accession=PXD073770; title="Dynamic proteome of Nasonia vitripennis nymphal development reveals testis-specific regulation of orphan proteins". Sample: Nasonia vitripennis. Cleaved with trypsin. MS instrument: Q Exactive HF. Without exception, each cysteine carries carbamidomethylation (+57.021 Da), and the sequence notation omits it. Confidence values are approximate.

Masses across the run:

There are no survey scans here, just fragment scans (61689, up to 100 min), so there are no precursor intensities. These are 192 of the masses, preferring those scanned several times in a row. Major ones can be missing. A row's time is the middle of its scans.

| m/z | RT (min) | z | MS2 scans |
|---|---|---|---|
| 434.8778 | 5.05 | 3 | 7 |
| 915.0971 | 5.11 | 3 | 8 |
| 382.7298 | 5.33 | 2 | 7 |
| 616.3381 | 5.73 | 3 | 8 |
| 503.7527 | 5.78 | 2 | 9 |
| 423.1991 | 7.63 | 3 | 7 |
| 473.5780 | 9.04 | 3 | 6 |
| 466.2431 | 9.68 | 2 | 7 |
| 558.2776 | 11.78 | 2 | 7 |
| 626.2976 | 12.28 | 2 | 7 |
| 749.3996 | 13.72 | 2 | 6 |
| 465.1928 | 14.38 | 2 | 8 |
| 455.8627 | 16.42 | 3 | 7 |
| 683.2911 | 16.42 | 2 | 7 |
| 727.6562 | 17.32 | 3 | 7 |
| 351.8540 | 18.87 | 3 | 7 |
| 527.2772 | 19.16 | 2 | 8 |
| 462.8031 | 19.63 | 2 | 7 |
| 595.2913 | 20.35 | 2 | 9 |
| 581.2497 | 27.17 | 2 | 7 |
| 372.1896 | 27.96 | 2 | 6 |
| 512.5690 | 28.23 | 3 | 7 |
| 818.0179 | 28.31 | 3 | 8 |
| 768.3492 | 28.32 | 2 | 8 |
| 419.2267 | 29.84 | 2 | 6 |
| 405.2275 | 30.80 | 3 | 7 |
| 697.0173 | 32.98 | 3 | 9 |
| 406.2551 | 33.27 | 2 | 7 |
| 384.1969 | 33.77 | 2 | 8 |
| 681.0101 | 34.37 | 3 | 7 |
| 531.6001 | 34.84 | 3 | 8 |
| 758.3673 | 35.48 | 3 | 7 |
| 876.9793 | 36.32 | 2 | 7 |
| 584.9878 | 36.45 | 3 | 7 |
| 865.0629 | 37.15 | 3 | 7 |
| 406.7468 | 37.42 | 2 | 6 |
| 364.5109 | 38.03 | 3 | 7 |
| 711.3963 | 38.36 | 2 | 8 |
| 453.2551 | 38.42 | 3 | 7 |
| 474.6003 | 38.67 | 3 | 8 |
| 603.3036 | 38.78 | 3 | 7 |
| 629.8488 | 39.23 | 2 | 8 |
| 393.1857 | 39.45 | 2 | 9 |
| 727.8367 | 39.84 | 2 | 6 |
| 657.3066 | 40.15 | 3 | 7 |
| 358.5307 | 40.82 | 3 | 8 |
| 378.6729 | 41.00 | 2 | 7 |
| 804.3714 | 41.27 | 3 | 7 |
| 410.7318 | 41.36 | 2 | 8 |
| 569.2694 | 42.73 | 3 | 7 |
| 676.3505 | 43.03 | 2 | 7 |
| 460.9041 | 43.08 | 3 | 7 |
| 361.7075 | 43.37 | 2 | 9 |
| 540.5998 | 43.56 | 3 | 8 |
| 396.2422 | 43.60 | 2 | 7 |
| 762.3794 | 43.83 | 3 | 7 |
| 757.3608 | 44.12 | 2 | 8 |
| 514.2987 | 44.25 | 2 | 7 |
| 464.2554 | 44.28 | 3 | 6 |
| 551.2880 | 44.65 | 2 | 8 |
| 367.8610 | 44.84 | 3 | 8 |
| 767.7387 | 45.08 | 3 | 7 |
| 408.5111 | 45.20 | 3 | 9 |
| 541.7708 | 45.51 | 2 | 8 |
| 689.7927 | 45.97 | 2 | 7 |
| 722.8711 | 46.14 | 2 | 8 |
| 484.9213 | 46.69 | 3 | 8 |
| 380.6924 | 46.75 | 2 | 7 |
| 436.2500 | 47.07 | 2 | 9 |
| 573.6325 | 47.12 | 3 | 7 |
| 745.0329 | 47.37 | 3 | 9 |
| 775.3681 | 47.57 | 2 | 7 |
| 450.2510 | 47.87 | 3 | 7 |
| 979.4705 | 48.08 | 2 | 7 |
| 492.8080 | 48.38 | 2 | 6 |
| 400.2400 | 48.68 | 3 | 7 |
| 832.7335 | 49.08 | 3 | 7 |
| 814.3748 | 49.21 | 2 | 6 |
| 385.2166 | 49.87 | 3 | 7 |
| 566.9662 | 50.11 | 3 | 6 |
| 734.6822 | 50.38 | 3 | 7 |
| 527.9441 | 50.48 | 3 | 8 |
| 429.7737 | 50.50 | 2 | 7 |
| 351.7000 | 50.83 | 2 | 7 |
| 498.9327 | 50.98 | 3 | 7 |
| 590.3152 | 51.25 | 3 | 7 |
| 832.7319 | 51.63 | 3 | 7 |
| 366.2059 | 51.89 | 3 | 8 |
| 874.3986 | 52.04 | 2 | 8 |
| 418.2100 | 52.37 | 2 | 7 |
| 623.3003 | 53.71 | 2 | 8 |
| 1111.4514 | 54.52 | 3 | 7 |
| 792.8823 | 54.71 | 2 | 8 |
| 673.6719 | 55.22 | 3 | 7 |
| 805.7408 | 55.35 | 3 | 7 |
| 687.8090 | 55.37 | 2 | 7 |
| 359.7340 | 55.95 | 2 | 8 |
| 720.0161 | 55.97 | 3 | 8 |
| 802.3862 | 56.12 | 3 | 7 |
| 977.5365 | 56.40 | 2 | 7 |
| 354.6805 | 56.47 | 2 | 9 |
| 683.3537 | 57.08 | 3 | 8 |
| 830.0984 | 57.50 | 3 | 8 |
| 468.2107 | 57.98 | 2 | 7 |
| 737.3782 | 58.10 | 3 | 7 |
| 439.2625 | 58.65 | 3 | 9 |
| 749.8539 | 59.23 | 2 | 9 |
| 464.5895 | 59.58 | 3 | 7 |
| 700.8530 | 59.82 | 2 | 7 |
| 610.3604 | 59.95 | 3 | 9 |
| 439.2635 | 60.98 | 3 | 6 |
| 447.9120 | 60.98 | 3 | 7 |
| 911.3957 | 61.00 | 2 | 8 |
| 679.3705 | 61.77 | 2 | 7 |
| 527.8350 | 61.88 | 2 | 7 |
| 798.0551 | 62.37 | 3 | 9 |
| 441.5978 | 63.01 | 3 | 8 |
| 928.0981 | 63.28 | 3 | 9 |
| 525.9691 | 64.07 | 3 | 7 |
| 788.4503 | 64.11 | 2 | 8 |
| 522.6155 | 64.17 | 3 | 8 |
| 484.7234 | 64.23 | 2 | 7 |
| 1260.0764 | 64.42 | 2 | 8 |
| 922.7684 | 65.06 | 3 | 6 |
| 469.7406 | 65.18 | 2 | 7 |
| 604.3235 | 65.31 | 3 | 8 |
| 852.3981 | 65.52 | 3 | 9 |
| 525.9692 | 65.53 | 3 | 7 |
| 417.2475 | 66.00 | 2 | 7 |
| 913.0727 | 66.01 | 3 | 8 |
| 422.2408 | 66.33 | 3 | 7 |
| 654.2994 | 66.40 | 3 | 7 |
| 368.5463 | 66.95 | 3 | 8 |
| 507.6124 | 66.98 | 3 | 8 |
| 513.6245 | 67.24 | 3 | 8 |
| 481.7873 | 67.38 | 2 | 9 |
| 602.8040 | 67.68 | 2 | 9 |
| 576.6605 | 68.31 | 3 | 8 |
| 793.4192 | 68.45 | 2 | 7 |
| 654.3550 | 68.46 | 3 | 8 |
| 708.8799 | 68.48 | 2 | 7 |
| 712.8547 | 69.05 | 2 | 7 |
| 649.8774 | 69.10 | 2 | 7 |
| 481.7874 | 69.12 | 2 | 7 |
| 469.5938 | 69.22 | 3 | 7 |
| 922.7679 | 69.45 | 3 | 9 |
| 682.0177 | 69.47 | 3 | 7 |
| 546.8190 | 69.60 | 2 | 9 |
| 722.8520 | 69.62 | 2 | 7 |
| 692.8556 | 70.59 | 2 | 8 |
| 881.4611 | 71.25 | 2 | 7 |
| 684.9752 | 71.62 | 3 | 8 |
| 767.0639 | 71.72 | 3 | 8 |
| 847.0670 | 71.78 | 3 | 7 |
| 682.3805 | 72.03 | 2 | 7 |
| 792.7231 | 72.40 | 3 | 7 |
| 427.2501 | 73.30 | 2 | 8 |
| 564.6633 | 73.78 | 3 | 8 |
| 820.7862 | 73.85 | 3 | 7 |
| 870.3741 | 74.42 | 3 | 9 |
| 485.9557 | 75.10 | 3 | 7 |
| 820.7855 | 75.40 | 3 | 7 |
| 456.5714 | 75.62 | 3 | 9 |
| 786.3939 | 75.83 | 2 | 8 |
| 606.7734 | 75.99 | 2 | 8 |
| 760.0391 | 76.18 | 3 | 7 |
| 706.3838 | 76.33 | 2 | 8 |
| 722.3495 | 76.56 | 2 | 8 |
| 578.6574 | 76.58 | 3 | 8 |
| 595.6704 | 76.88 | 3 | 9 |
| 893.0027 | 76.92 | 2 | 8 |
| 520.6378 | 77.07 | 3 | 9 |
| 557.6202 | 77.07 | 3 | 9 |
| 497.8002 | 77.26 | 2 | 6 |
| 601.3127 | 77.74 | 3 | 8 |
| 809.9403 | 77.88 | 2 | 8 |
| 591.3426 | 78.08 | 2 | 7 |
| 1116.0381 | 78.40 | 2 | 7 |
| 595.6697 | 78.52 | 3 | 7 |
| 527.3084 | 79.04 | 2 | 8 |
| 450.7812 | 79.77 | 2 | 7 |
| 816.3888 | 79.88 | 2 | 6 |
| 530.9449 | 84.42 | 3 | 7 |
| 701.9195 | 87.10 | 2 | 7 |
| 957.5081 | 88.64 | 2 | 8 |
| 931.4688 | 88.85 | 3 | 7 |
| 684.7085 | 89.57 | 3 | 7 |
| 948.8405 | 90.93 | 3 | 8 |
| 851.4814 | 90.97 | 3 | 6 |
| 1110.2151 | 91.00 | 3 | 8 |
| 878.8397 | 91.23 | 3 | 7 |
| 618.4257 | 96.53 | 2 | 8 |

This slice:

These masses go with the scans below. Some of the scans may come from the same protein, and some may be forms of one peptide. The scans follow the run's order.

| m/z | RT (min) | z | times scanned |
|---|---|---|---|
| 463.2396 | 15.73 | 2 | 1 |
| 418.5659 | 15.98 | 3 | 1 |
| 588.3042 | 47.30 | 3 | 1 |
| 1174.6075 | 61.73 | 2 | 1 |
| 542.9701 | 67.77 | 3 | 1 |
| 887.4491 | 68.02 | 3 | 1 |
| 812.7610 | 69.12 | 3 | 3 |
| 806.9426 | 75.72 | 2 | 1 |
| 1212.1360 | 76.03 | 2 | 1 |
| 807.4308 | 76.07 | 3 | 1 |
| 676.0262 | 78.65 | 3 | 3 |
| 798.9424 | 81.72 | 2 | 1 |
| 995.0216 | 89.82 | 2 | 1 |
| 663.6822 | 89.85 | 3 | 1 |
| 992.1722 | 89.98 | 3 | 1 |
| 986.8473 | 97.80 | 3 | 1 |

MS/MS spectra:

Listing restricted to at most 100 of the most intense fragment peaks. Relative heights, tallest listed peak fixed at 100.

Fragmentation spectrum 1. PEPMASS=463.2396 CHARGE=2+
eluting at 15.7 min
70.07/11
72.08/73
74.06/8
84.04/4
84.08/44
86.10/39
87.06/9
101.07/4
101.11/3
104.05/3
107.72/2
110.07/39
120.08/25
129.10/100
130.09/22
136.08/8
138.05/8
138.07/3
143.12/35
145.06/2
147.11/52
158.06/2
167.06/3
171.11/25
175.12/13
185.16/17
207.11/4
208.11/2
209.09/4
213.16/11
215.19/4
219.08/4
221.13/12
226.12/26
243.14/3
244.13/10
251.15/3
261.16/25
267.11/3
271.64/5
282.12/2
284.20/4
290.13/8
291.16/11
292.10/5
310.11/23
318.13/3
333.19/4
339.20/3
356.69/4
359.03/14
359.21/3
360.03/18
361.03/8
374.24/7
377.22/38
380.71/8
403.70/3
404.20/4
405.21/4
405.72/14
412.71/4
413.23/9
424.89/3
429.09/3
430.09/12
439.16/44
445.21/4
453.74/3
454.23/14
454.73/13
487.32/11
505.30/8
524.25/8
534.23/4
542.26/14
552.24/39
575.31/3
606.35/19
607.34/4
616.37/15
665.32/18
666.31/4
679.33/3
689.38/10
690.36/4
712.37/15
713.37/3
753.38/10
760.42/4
Peak annotations: {"129.10": "y1-H2O", "147.11": "y1", "84.08": "K-NH3 immonium", "439.16": "b4", "552.24": "b5", "110.07": "H immonium", "86.10": "L/I immonium", "377.22": "y6²⁺", "261.16": "y2", "310.11": "b3", "130.09": "y1-NH3", "665.32": "b6", "616.37": "y5", "454.23": "prec-H2O²⁺", "405.72": "y7²⁺", "454.73": "prec-NH3²⁺", "487.32": "y4", "244.13": "y2-NH3", "87.06": "N immonium", "524.25": "a5", "374.24": "y3", "292.10": "b3-H2O", "84.04": "E-H2O immonium", "534.23": "b5-H2O", "101.11": "K immonium", "282.12": "a3", "145.06": "a2"}
Leading candidate: DGHEILNK
Chance of being right: 0.99
Probably mixed in: VAM[+15.9949]TTLGSK, 2+, precursor 462.25. Ions: b2 171.11, y3 291.16, y5 505.30, y6 606.35, y7 753.38

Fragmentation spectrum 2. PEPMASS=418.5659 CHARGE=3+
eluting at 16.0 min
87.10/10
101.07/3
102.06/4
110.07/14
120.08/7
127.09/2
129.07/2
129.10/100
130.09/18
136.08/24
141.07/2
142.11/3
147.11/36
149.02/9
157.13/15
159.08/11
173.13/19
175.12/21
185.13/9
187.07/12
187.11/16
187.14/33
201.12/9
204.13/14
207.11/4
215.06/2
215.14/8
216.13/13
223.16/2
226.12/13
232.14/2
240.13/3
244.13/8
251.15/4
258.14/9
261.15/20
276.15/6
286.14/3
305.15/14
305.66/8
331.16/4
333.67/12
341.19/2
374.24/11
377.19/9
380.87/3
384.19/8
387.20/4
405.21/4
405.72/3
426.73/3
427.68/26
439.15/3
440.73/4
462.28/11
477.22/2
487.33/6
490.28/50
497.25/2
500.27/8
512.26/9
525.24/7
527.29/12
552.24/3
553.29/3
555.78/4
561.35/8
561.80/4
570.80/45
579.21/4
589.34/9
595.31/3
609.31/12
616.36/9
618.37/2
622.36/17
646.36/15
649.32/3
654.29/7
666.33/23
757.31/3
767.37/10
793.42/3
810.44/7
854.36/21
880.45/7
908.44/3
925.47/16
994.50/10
Against scan 1, this peptide measures about 328.21 Da heavier. The peaks in common include that scan's y1, y2, y3, y4, y5 and y7²⁺. Shifted by that mass: that scan's b4 to 767.37 (b7 here), b5 to 880.45 (b8 here).
Peak annotations: {"129.10": "y1-H2O", "570.80": "y10²⁺", "147.11": "y1", "261.15": "y2", "173.13": "a2", "130.09": "y1-NH3", "925.47": "y8", "110.07": "H immonium", "527.29": "y9²⁺", "374.24": "y3", "767.37": "b7", "201.12": "b2", "616.36": "y5", "244.13": "y2-NH3", "384.19": "b7²⁺", "880.45": "b8", "810.44": "y7", "487.33": "y4", "102.06": "E immonium", "561.80": "y10-H2O²⁺", "331.16": "int. SKD", "440.73": "b8²⁺", "405.72": "y7²⁺", "908.44": "y8-NH3", "439.15": "int. DGHE", "793.42": "y7-NH3", "380.87": "y10³⁺"}
Leading candidate: ISKDGHEILNK
Chance of being right: 0.99

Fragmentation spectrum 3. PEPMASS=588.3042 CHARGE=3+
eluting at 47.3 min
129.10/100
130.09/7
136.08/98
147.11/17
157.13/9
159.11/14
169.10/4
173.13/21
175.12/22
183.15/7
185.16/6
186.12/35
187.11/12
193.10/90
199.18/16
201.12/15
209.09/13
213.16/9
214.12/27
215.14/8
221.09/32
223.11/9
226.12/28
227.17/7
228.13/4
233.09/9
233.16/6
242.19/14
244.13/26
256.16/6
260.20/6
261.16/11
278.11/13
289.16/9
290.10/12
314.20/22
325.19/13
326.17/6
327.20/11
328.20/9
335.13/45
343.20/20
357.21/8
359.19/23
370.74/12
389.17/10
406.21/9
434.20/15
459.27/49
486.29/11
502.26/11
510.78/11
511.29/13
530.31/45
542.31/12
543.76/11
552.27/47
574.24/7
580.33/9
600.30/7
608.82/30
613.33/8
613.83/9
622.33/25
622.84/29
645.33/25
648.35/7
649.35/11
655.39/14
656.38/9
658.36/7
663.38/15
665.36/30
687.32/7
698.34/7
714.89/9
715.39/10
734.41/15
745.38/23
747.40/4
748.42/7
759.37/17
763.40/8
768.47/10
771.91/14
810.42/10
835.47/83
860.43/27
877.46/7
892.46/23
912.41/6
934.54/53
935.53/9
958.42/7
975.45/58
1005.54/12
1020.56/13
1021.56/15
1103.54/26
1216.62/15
Peak annotations: {"136.08": "Y immonium", "193.10": "a2", "975.45": "y9", "459.27": "y4", "552.27": "y10²⁺", "335.13": "b3", "530.31": "y5", "221.09": "b2", "608.82": "y11²⁺", "665.36": "y12²⁺", "860.43": "y8", "1103.54": "y10", "645.33": "y6", "175.12": "y1", "759.37": "y7", "434.20": "b4", "1216.62": "y11", "771.91": "y14²⁺", "543.76": "y10-NH3²⁺", "327.20": "int. NVI", "715.39": "y13²⁺ M+1", "289.16": "y2", "406.21": "a4", "714.89": "y13²⁺", "357.21": "int. LKD", "763.40": "y14-NH3²⁺", "958.42": "y9-NH3", "600.30": "y11-NH3²⁺"}
Leading candidate: GYNVILKDTNDAGLNR
Chance of being right: 0.90

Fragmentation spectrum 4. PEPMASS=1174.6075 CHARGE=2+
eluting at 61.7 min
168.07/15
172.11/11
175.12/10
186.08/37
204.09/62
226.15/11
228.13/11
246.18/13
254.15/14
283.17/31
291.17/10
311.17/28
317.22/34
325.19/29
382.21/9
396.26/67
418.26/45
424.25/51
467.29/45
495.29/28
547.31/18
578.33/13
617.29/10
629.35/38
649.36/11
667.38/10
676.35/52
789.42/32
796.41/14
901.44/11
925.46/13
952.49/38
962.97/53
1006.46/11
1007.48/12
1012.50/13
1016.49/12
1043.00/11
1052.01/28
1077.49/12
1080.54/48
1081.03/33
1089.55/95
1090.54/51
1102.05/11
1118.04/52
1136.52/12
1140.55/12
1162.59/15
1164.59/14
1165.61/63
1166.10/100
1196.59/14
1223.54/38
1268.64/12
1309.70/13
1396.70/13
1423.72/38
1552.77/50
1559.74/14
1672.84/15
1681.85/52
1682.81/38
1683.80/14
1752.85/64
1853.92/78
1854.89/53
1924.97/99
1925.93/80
Peak annotations: {"1166.10": "prec-NH3²⁺", "1924.97": "y17", "1089.55": "y20²⁺", "1853.92": "y16", "1752.85": "y15", "1165.61": "prec-H2O²⁺", "962.97": "y17²⁺", "676.35": "y6", "1118.04": "y21²⁺", "424.25": "b5", "1552.77": "y13", "1080.54": "y9", "418.26": "y4", "467.29": "a6", "1423.72": "y12", "952.49": "y8", "317.22": "y3", "1081.03": "y20-NH3²⁺", "789.42": "y7", "325.19": "b4", "311.17": "int. GPGV", "495.29": "b6", "1052.01": "b20²⁺", "547.31": "y5", "1672.84": "b16", "796.41": "b9", "254.15": "int. PGV", "1559.74": "b15", "925.46": "b10", "578.33": "b7-H2O", "1309.70": "y11", "1396.70": "b14", "1012.50": "y18²⁺", "246.18": "y2", "1268.64": "b13", "1007.48": "b19-H2O²⁺", "1140.55": "b12", "1016.49": "b19²⁺", "1043.00": "b20-H2O²⁺", "649.36": "b8-H2O", "228.13": "int. GVA", "901.44": "b17²⁺", "667.38": "b8"}
Leading candidate: LGPGVATAEENTKQYLEETAVK
Chance of being right: 0.99

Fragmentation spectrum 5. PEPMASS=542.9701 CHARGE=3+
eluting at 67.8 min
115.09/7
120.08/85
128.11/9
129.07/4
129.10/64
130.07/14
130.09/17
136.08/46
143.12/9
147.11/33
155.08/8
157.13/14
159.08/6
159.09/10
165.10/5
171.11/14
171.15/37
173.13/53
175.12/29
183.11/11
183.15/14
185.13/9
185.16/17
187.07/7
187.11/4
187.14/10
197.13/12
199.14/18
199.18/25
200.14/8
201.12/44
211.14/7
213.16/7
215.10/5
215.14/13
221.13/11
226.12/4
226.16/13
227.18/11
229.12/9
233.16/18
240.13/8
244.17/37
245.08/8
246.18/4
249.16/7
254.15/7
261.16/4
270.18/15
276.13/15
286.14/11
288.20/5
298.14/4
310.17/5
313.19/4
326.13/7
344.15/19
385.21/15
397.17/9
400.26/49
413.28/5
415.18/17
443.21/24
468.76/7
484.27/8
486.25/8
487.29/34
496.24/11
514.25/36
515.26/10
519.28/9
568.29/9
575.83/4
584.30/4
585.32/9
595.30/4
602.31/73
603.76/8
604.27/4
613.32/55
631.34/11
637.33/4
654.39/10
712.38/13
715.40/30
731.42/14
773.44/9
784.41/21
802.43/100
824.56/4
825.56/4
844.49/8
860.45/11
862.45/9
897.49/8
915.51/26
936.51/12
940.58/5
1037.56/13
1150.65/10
Peak annotations: {"802.43": "y8", "602.31": "y6", "129.10": "y1-H2O", "613.32": "b6", "400.26": "y4", "171.15": "a2", "487.29": "y5", "147.11": "y1", "715.40": "y7", "915.51": "y9", "443.21": "b4", "344.15": "int. VED", "199.14": "b2", "130.09": "y1-NH3", "270.18": "int. VAV", "385.21": "int. DVAV", "712.38": "b7", "286.14": "int. DVA", "326.13": "int. VED-H2O", "254.15": "int. PGV", "310.17": "b3-H2O", "246.18": "y2", "595.30": "b6-H2O", "584.30": "y6-H2O"}
Leading candidate: VVEDVAVISIDSPGVK
Chance of being right: 0.95

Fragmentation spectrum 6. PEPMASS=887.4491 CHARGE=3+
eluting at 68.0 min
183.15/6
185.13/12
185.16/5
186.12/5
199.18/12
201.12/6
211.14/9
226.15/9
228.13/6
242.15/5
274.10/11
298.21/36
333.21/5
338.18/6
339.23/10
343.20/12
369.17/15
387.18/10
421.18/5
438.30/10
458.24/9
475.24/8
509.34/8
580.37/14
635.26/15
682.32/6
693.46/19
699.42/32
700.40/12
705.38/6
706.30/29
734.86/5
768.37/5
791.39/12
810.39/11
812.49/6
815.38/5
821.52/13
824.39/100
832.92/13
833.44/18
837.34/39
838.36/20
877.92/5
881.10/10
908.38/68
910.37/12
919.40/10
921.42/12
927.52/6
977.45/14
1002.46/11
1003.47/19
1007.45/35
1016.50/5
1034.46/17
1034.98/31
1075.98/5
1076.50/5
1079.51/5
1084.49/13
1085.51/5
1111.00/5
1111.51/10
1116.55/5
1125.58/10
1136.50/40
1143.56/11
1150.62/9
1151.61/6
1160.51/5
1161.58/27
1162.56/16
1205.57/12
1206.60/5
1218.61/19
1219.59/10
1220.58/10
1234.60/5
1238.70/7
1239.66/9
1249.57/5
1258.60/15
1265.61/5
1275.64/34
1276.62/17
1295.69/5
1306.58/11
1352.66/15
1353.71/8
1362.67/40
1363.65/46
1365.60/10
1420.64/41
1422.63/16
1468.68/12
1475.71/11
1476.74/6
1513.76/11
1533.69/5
Peak annotations: {"908.38": "y7", "1363.65": "y12", "1420.64": "y13", "1136.50": "y9", "837.34": "y6", "1007.45": "y8", "706.30": "y5", "838.36": "y15-H2O²⁺", "693.46": "b7", "635.26": "y4", "580.37": "b6", "821.52": "b8", "1306.58": "y11", "438.30": "b4", "1111.51": "y21²⁺ M+1", "339.23": "b3", "919.40": "y17²⁺", "1125.58": "b11", "881.10": "prec-NH3³⁺", "226.15": "b2", "211.14": "b4-NH3²⁺", "509.34": "b5", "475.24": "y3", "1238.70": "b12", "705.38": "b15²⁺", "682.32": "y12²⁺", "338.18": "y2", "228.13": "int. LGG", "242.15": "int. VAA", "1295.69": "b13", "1249.57": "y10", "1265.61": "y24²⁺", "1533.69": "y14", "1111.00": "y21²⁺"}
Leading candidate: KPIVAAIQGSCLGGGLEVAMACHYR as its M+2 isotope
Chance of being right: 0.98

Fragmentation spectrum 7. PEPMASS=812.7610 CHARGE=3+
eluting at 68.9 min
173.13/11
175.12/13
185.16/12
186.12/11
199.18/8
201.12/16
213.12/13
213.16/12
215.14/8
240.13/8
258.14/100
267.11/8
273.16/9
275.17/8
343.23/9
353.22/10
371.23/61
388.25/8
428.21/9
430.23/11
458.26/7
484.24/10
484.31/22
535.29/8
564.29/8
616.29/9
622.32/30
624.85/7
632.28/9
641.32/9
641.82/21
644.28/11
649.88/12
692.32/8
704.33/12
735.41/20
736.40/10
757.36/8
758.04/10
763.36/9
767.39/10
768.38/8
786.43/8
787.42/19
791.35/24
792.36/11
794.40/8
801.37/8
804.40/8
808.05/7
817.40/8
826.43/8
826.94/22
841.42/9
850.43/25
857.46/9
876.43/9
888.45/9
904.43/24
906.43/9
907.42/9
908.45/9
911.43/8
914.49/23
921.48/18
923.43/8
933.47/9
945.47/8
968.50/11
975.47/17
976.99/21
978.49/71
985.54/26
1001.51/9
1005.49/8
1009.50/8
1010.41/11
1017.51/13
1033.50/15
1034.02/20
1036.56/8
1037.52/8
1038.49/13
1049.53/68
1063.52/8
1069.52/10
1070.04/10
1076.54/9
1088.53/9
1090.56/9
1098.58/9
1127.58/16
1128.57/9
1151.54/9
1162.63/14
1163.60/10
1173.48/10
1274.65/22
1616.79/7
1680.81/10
Peak annotations: {"258.14": "b3", "978.49": "y9", "1049.53": "y10", "371.23": "b4", "622.32": "y5", "985.54": "y10-CH4SO", "850.43": "y7", "904.43": "y8-NH3", "914.49": "y9-CH4SO", "484.31": "b5", "1274.65": "b12", "976.99": "y18²⁺", "735.41": "y6", "921.48": "y8", "1127.58": "b11", "201.12": "int. IS", "1162.63": "y11", "185.16": "int. VL-CO", "213.16": "int. VL", "173.13": "int. IS-CO", "186.12": "int. GK", "1680.81": "y15", "353.22": "b4-H2O", "343.23": "a4", "632.28": "int. PNCFI", "273.16": "int. SGK", "933.47": "y17²⁺", "564.29": "b11²⁺", "240.13": "b3-H2O", "275.17": "y2", "388.25": "y3", "535.29": "y4"}
Leading candidate: SAVLISGKPNCFIAGADISM[+15.9949]LQK
Chance of being right: 0.99

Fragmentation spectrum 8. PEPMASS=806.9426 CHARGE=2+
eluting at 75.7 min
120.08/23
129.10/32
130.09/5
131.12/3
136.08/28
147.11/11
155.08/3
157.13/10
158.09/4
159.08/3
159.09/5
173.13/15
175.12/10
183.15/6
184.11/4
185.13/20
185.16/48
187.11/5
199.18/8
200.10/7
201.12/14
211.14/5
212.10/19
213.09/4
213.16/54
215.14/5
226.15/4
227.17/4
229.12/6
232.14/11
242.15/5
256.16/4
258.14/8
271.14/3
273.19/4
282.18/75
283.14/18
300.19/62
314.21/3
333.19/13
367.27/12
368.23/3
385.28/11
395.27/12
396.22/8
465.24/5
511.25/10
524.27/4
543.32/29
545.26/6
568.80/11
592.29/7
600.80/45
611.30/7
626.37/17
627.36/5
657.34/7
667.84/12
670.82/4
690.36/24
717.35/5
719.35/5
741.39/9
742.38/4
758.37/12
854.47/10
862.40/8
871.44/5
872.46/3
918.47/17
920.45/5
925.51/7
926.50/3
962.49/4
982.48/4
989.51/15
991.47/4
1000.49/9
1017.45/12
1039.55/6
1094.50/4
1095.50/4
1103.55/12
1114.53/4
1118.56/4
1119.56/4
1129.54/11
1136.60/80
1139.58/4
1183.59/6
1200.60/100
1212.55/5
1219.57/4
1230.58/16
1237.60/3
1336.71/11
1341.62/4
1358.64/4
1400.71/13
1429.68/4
Peak annotations: {"1200.60": "y11", "1136.60": "y11-CH4SO", "282.18": "b3-H2O", "300.19": "b3", "213.16": "b2", "185.16": "a2", "600.80": "y11²⁺", "543.32": "y5", "690.36": "y6", "185.13": "int. AL", "212.10": "int. PN", "283.14": "int. PNA", "918.47": "y8", "989.51": "y9", "173.13": "int. SL-CO", "201.12": "int. SL", "333.19": "y3", "1400.71": "y13", "1103.55": "y10", "232.14": "y2", "1336.71": "y13-CH4SO", "568.80": "y11-CH4SO²⁺", "854.47": "y8-CH4SO", "175.12": "y1", "157.13": "int. AL-CO", "511.25": "int. PNALD", "741.39": "y14-H2O²⁺", "657.34": "y12²⁺", "592.29": "y11-NH3²⁺", "925.51": "y9-CH4SO", "1039.55": "y10-CH4SO", "183.15": "int. LP-CO", "229.12": "int. LD", "211.14": "int. LP", "187.11": "int. VS", "215.14": "int. LT", "184.11": "int. PN-CO", "158.09": "y1-NH3", "159.08": "int. TG"}
Leading candidate: LVSLPNALDM[+15.9949]PLTGR
Chance of being right: 0.99

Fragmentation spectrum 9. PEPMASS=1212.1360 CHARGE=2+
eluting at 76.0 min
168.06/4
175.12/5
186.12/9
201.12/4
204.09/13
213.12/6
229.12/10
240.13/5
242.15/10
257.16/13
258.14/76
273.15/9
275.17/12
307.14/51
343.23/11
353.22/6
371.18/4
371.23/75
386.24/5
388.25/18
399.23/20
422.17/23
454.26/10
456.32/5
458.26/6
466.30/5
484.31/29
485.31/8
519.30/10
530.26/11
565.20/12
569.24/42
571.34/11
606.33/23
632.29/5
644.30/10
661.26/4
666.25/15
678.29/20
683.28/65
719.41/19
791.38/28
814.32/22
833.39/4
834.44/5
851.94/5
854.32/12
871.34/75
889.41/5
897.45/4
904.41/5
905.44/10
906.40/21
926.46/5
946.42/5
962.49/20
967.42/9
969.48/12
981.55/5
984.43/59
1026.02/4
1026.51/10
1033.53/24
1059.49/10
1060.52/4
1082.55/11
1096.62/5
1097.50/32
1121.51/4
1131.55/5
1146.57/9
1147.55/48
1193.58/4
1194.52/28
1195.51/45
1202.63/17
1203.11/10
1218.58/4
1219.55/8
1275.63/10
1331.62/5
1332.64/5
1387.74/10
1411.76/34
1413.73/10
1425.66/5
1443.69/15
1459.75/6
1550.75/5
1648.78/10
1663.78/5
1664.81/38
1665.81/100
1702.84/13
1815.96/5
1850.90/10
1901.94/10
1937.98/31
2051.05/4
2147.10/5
Peak annotations: {"1665.81": "y15", "258.14": "b3", "371.23": "b4", "1937.98": "y18", "484.31": "b5", "1033.53": "y10", "606.33": "y5", "962.49": "y9", "719.41": "y6", "388.25": "y3", "1202.63": "prec-NH3²⁺", "257.16": "y2-H2O", "1702.84": "b17", "275.17": "y2", "969.48": "y18²⁺", "571.34": "b6", "343.23": "a4", "1082.55": "y20²⁺", "242.15": "int. IAG", "519.30": "y4", "1648.78": "y15-NH3", "1275.63": "b12", "1850.90": "y17", "273.15": "int. SGK", "353.22": "b4-H2O", "1459.75": "b14", "834.44": "y7", "2147.10": "b21", "386.24": "int. ISGK", "466.30": "b5-H2O", "240.13": "b3-H2O", "1550.75": "y14-H2O", "456.32": "a5", "1815.96": "b18", "851.94": "b17²⁺", "2051.05": "y19", "833.39": "y15²⁺", "897.45": "y16²⁺", "1026.02": "y19²⁺"}
Leading candidate: SAVLISGKPN[+0.9840]CFIAGADISMLQK as its M+2 isotope
Chance of being right: 0.90

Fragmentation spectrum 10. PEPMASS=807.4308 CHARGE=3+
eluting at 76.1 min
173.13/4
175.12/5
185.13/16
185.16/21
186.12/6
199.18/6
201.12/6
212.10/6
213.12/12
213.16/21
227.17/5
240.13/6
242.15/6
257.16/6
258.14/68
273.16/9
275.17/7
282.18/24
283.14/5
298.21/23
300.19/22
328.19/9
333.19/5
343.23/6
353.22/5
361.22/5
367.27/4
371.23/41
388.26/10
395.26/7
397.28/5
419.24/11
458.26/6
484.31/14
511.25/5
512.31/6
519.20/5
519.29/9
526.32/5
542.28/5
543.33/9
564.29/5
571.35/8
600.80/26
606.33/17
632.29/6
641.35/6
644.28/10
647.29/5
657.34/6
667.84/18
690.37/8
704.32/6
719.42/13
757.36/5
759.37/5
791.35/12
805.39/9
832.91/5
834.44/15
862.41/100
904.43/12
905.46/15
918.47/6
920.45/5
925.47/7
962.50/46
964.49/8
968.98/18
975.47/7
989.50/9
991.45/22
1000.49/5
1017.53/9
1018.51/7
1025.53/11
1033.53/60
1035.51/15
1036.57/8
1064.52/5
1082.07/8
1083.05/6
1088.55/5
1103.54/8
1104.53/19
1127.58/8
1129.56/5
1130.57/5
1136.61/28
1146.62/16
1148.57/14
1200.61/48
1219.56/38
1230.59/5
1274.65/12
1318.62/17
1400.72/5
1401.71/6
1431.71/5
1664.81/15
Against scan 7, this peptide measures about 15.99 Da lighter. Recurring here: scan 7's b3, b4, b5, b11, b11²⁺, b12, y2 and y3. Shifted by that mass: scan 7's y4 to 519.29, y5 to 606.33, y6 to 719.42, y7 to 834.44, y9 to 962.50.
Peak annotations: {"258.14": "b3", "1033.53": "y10", "962.50": "y9", "371.23": "b4", "968.98": "y18²⁺", "606.33": "y5", "1146.62": "y11", "834.44": "y7", "1664.81": "y15", "484.31": "b5", "719.42": "y6", "1274.65": "b12", "1025.53": "y19²⁺", "388.26": "y3", "519.29": "y4", "1127.58": "b11", "1082.07": "y20²⁺", "571.35": "b6", "275.17": "y2", "925.47": "y17²⁺", "343.23": "a4", "632.29": "int. PNCFI", "257.16": "y2-H2O", "242.15": "int. IAG", "240.13": "b3-H2O", "519.20": "int. PNCF", "564.29": "b11²⁺", "353.22": "b4-H2O", "832.91": "y15²⁺"}
Leading candidate: SAVLISGKPNCFIAGADISMLQK
Chance of being right: 0.99
Probably mixed in: AILVDLEPGTMDSVR, 2+, precursor 808.42. Ions: y1 175.12, b2 185.13, b3 298.21, y3 361.22, b4 397.28, b5 512.31, y8 862.41, y9 991.45, y10 1104.53, y11 1219.56, y12 1318.62, y13 1431.71

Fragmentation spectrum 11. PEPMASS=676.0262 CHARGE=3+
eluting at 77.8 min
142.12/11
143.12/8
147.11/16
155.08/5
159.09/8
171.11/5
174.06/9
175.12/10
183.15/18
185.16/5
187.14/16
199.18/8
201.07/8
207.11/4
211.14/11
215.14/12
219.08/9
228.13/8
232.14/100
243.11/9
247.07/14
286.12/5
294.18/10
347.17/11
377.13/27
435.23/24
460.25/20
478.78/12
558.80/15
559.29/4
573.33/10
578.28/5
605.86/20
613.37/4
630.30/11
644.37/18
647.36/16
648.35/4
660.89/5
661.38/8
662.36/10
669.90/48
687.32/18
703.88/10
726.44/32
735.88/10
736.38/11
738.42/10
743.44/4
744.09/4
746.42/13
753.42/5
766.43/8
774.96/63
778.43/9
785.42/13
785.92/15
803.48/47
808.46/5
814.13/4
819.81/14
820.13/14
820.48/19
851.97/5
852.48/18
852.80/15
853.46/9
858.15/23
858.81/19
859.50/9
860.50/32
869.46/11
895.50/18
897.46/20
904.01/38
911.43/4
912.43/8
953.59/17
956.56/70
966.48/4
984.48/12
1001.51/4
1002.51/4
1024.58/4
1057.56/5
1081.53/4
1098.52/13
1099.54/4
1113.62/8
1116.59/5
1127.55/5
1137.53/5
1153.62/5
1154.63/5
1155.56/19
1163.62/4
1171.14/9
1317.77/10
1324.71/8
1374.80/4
Peak annotations: {"897.46": "y15-H2O²⁺", "187.14": "a2", "147.11": "y1", "785.92": "y13²⁺ M+1", "785.42": "y13²⁺", "215.14": "b2", "984.48": "b9-H2O", "736.38": "y12²⁺ M+1", "735.88": "y12²⁺", "703.88": "y12-CH4SO²⁺", "294.18": "y2", "662.36": "y11²⁺", "778.43": "y6", "859.50": "y7-H2O", "1153.62": "y9", "753.42": "y13-CH4SO²⁺", "1024.58": "y8"}
Leading candidate: LTNQVM[+15.9949]GIEFVKDQIFK
Chance of being right: 0.90

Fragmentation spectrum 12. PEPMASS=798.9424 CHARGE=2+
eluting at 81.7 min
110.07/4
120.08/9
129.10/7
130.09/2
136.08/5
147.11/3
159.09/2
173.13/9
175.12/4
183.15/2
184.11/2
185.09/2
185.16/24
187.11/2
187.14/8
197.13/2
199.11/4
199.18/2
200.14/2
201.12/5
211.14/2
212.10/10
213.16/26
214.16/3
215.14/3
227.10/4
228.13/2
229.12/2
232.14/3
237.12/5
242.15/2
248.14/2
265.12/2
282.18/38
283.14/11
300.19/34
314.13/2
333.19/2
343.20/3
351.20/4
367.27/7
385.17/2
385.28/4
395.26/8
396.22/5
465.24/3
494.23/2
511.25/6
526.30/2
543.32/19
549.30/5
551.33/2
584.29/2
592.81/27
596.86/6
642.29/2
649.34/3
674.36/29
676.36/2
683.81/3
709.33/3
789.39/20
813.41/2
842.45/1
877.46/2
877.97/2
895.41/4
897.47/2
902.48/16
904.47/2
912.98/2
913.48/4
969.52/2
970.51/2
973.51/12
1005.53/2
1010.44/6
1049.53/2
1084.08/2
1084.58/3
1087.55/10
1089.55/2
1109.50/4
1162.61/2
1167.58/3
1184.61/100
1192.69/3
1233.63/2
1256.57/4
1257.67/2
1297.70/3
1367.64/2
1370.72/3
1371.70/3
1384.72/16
Against scan 8, the neutral mass is about 16.00 Da lighter. The peaks in common include scan 8's b2, b3, y1, y2, y3 and y5. Moved by the same mass: scan 8's y6 to 674.36, y8 to 902.48, y9 to 973.51, y10 to 1087.55, y11 to 1184.61.
Peak annotations: {"1184.61": "y11", "282.18": "b3-H2O", "300.19": "b3", "674.36": "y6", "592.81": "y11²⁺", "213.16": "b2", "185.16": "a2", "789.39": "y7", "543.32": "y5", "902.48": "y8", "1384.72": "y13", "973.51": "y9", "283.14": "int. PNA", "212.10": "int. PN", "1087.55": "y10", "173.13": "int. SL-CO", "395.26": "b4-H2O", "511.25": "int. PNALD", "201.12": "int. SL", "396.22": "int. LPNA", "175.12": "y1", "1167.58": "y11-NH3", "649.34": "y12²⁺", "232.14": "y2", "183.15": "int. LP-CO", "211.14": "int. LP", "526.30": "y5-NH3", "642.29": "int. PNALDM", "187.11": "int. VS", "184.11": "int. PN-CO", "229.12": "int. LD", "584.29": "y11-NH3²⁺", "333.19": "y3"}
Leading candidate: LVSLPNALDMPLTGR
Chance of being right: 0.99
Probably mixed in: TIQFVDWCPTGFK, 2+, precursor 799.89. Ions: y1 147.11, b2 215.14, b3 343.20, y3 351.20, y5 549.30, y6 709.33, y7 895.41, y8 1010.44, y9 1109.50

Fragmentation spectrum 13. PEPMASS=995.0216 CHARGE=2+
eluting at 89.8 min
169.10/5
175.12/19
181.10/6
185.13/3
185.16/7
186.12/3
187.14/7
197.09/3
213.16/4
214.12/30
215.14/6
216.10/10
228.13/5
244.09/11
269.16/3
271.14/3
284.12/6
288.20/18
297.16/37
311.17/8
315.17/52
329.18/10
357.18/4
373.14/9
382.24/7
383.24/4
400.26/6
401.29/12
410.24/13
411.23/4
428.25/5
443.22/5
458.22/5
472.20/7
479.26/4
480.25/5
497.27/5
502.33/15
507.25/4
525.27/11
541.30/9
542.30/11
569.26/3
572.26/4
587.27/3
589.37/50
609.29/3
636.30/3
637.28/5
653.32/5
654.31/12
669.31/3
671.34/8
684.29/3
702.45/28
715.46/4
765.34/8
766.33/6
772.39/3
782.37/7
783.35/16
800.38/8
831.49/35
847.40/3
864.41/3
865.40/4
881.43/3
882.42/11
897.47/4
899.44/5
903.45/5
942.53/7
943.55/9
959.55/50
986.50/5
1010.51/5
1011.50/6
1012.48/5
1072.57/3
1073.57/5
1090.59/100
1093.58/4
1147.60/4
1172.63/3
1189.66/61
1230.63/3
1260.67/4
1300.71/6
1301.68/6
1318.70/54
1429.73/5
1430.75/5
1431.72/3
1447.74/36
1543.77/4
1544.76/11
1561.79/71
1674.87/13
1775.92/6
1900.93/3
Peak annotations: {"1090.59": "y9", "1561.79": "y13", "1189.66": "y10", "1318.70": "y11", "315.17": "b3", "589.37": "y5", "959.55": "y8", "297.16": "b3-H2O", "1447.74": "y12", "831.49": "y7", "214.12": "b2", "702.45": "y6", "175.12": "y1", "288.20": "y2", "783.35": "b7-NH3", "502.33": "y4", "1674.87": "y14", "410.24": "b4-H2O", "401.29": "y3", "654.31": "b6-NH3", "525.27": "b5-NH3", "542.30": "b5", "1544.76": "y13-NH3", "882.42": "b8-NH3", "244.09": "int. NE", "216.10": "int. NT", "329.18": "int. NTL", "373.14": "int. NEE", "311.17": "int. NTL-H2O", "800.38": "b7", "671.34": "b6", "187.14": "int. TL-CO", "782.37": "b7-H2O", "1301.68": "y11-NH3", "215.14": "int. TL", "1775.92": "y15", "400.26": "a4", "899.44": "b8", "443.22": "int. NTLN", "1429.73": "y12-H2O", "1012.48": "b9-H2O", "428.25": "b4", "1073.57": "y9-NH3", "458.22": "int. TLNE", "986.50": "prec-NH3²⁺", "653.32": "b6-H2O", "228.13": "int. LN", "1543.77": "y13-H2O", "357.18": "int. LNE", "186.12": "a2", "197.09": "b2-NH3", "881.43": "b8-H2O", "772.39": "y13-H2O²⁺", "1172.63": "y10-NH3"}
Leading candidate: VNTLNEEVMQEISTILR
Chance of being right: 0.99

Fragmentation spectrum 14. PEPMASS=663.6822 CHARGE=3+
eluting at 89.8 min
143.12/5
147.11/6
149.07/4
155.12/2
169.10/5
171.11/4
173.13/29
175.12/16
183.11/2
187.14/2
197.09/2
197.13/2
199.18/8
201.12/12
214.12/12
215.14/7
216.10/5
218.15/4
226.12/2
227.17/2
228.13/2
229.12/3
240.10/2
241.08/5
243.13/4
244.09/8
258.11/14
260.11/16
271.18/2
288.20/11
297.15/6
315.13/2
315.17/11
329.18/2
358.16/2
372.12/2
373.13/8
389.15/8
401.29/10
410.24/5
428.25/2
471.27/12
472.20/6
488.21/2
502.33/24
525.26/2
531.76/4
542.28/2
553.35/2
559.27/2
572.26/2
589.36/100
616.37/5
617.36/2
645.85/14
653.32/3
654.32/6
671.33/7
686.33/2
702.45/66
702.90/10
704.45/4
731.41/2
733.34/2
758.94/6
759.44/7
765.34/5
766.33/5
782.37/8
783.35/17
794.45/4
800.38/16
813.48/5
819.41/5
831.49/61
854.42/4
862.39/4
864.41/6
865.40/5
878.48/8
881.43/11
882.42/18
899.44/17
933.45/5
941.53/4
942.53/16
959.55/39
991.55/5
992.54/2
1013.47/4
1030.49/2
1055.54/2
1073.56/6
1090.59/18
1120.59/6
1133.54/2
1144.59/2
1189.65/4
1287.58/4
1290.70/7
The same neutral mass as scan 13, at another charge and at about the same time. The peaks in common include scan 13's y3, y4, y5, y6, y7, y8, y9 and y10.
Peak annotations: {"589.36": "y5", "702.45": "y6", "831.49": "y7", "959.55": "y8", "173.13": "int. IS-CO", "502.33": "y4", "1090.59": "y9", "882.42": "b8-NH3", "783.35": "b7-NH3", "899.44": "b8", "942.53": "y8-NH3", "175.12": "y1", "800.38": "b7", "260.11": "int. MQ", "258.11": "int. QE", "471.27": "y8-H2O²⁺", "201.12": "int. IS", "214.12": "b2", "315.17": "b3", "881.43": "b8-H2O", "288.20": "y2", "401.29": "y3", "199.18": "int. IL-CO", "782.37": "b7-H2O", "389.15": "int. MQE", "244.09": "int. NE", "373.13": "int. NEE", "215.14": "int. TL", "671.33": "b6", "297.15": "b3-H2O", "1073.56": "y9-NH3", "472.20": "int. NEEV", "813.48": "y7-H2O", "216.10": "int. NT", "410.24": "b4-H2O", "941.53": "y8-H2O", "1287.58": "b11", "1189.65": "y10", "243.13": "int. EI", "653.32": "b6-H2O", "229.12": "int. EV", "197.09": "b2-NH3", "228.13": "int. LN", "525.26": "b5-NH3", "227.17": "int. IL", "240.10": "int. QE-H2O", "271.18": "y2-NH3", "329.18": "int. NTL", "187.14": "int. TL-CO", "358.16": "int. EEV", "183.11": "int. IS-H2O", "428.25": "b4", "197.13": "int. TL-H2O", "1030.49": "b9", "488.21": "int. EVMQ"}
Leading candidate: VNTLNEEVMQEISTILR
Chance of being right: 0.99

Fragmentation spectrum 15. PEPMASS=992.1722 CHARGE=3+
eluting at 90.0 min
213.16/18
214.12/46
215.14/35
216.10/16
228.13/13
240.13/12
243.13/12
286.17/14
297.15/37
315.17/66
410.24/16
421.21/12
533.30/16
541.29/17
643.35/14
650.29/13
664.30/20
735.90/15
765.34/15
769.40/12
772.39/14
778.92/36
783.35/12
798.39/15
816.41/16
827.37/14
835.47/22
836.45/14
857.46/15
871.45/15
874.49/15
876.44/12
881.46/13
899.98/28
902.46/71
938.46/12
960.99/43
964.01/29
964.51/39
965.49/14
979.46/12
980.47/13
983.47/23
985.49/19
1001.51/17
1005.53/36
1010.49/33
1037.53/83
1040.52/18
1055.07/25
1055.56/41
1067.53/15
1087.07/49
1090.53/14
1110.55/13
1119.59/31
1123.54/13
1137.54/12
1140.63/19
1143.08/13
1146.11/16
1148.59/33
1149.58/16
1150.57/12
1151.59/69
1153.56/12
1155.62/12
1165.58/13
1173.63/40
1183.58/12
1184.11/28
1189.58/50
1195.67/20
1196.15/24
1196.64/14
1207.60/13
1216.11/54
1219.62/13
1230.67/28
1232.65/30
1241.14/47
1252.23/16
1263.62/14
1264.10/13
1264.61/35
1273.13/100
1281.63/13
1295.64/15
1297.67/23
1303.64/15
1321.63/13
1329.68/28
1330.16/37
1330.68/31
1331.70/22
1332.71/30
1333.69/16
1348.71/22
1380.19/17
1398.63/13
Peak annotations: {"1273.13": "y22²⁺", "1037.53": "y18²⁺", "1151.59": "y20²⁺", "315.17": "b3", "1216.11": "y21²⁺", "1087.07": "y19²⁺", "1241.14": "y22-CH4SO²⁺", "214.12": "b2", "1055.56": "y19-CH4SO²⁺ M+1", "964.51": "y17²⁺ M+1", "297.15": "b3-H2O", "1005.53": "y18-CH4SO²⁺", "778.92": "y14²⁺", "1264.61": "y22-NH3²⁺", "964.01": "y17²⁺", "1184.11": "y21-CH4SO²⁺", "1329.68": "y23²⁺", "899.98": "y16²⁺", "1055.07": "y19-CH4SO²⁺", "1297.67": "y23-CH4SO²⁺", "835.47": "y15²⁺", "985.49": "prec-H2O³⁺", "1380.19": "y24²⁺", "410.24": "b4-H2O", "871.45": "y8", "643.35": "y6", "772.39": "y7", "1143.08": "y20-NH3²⁺", "1165.58": "b20²⁺", "1207.60": "y21-NH3²⁺", "1264.10": "y22-H2O²⁺", "1398.63": "b12-H2O", "783.35": "b7-NH3"}
Leading candidate: VNTLNEEVM[+15.9949]QEISTILRDVESNPAVR as its M+2 isotope
Chance of being right: 0.99

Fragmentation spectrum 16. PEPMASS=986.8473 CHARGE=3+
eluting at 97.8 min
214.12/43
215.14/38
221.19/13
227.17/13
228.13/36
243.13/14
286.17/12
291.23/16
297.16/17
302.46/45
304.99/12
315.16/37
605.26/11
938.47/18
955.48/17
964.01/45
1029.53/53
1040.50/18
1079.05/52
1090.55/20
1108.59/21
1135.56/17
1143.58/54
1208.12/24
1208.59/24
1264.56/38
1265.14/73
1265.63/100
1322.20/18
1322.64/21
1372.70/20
Peak annotations: {"1265.14": "y22²⁺", "1143.58": "y20²⁺", "1029.53": "y18²⁺", "1079.05": "y19²⁺", "964.01": "y17²⁺", "214.12": "b2", "215.14": "int. TL", "315.16": "b3", "228.13": "int. LN", "1208.12": "y21²⁺", "297.16": "b3-H2O", "955.48": "y17-NH3²⁺", "243.13": "int. EI", "227.17": "int. IL"}
Leading candidate: VNTLNEEVMQEISTILRDVESNPAVR as its M+2 isotope
Chance of being right: 0.75
Lower-ranked matches: VNTLN[+0.9840]EEVMQEISTILRDVESNPAVR as its M+1 isotope, 0.10

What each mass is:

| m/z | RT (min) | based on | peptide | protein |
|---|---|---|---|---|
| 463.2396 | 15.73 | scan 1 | DGHEILNK | Trifunctional enzyme subunit alpha, mitochondrial (A0A7M7GF85) |
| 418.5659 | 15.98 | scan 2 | ISKDGHEILNK | Trifunctional enzyme subunit alpha, mitochondrial (A0A7M7GF85) |
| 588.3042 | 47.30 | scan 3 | GYNVILKDTNDAGLNR | Trifunctional enzyme subunit alpha, mitochondrial (A0A7M7GF85) |
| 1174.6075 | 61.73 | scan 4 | LGPGVATAEENTKQYLEETAVK | Trifunctional enzyme subunit alpha, mitochondrial (A0A7M7GF85) |
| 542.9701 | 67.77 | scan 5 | VVEDVAVISIDSPGVK | Trifunctional enzyme subunit alpha, mitochondrial (A0A7M7GF85) |
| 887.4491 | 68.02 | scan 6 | KPIVAAIQGSCLGGGLEVAMACHYR as its M+2 isotope | Trifunctional enzyme subunit alpha, mitochondrial (A0A7M7GF85) |
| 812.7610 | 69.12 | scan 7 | SAVLISGKPNCFIAGADISM[+15.9949]LQK | Trifunctional enzyme subunit alpha, mitochondrial (A0A7M7GF85) |
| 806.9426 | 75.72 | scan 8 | LVSLPNALDM[+15.9949]PLTGR | Trifunctional enzyme subunit alpha, mitochondrial (A0A7M7GF85) |
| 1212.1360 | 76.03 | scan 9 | SAVLISGKPN[+0.9840]CFIAGADISMLQK as its M+2 isotope | Trifunctional enzyme subunit alpha, mitochondrial (A0A7M7GF85) |
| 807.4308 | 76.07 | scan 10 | SAVLISGKPNCFIAGADISMLQK | Trifunctional enzyme subunit alpha, mitochondrial (A0A7M7GF85) |
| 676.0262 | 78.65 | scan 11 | LTNQVM[+15.9949]GIEFVKDQIFK | Trifunctional enzyme subunit alpha, mitochondrial (A0A7M7GF85) |
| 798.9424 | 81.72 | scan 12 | LVSLPNALDMPLTGR | Trifunctional enzyme subunit alpha, mitochondrial (A0A7M7GF85) |
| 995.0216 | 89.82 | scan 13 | VNTLNEEVMQEISTILR | Trifunctional enzyme subunit alpha, mitochondrial (A0A7M7GF85) |
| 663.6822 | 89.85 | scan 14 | VNTLNEEVMQEISTILR | Trifunctional enzyme subunit alpha, mitochondrial (A0A7M7GF85) |
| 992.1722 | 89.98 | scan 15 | VNTLNEEVM[+15.9949]QEISTILRDVESNPAVR as its M+2 isotope | Trifunctional enzyme subunit alpha, mitochondrial (A0A7M7GF85) |
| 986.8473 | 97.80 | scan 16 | VNTLNEEVMQEISTILRDVESNPAVR as its M+2 isotope (uncertain) | Trifunctional enzyme subunit alpha, mitochondrial (A0A7M7GF85) |

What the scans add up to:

- Scans 1, 2, 3, 4, 5, 6, 7, 8, 9, 10, 11, 12, 13, 14, 15 and 16: 11 peptides of Trifunctional enzyme subunit alpha, mitochondrial (A0A7M7GF85). These scans cover residues 46-110, 120-130, 136-160, 192-206, 226-247, 270-286 and 386-401 of its 765 residues.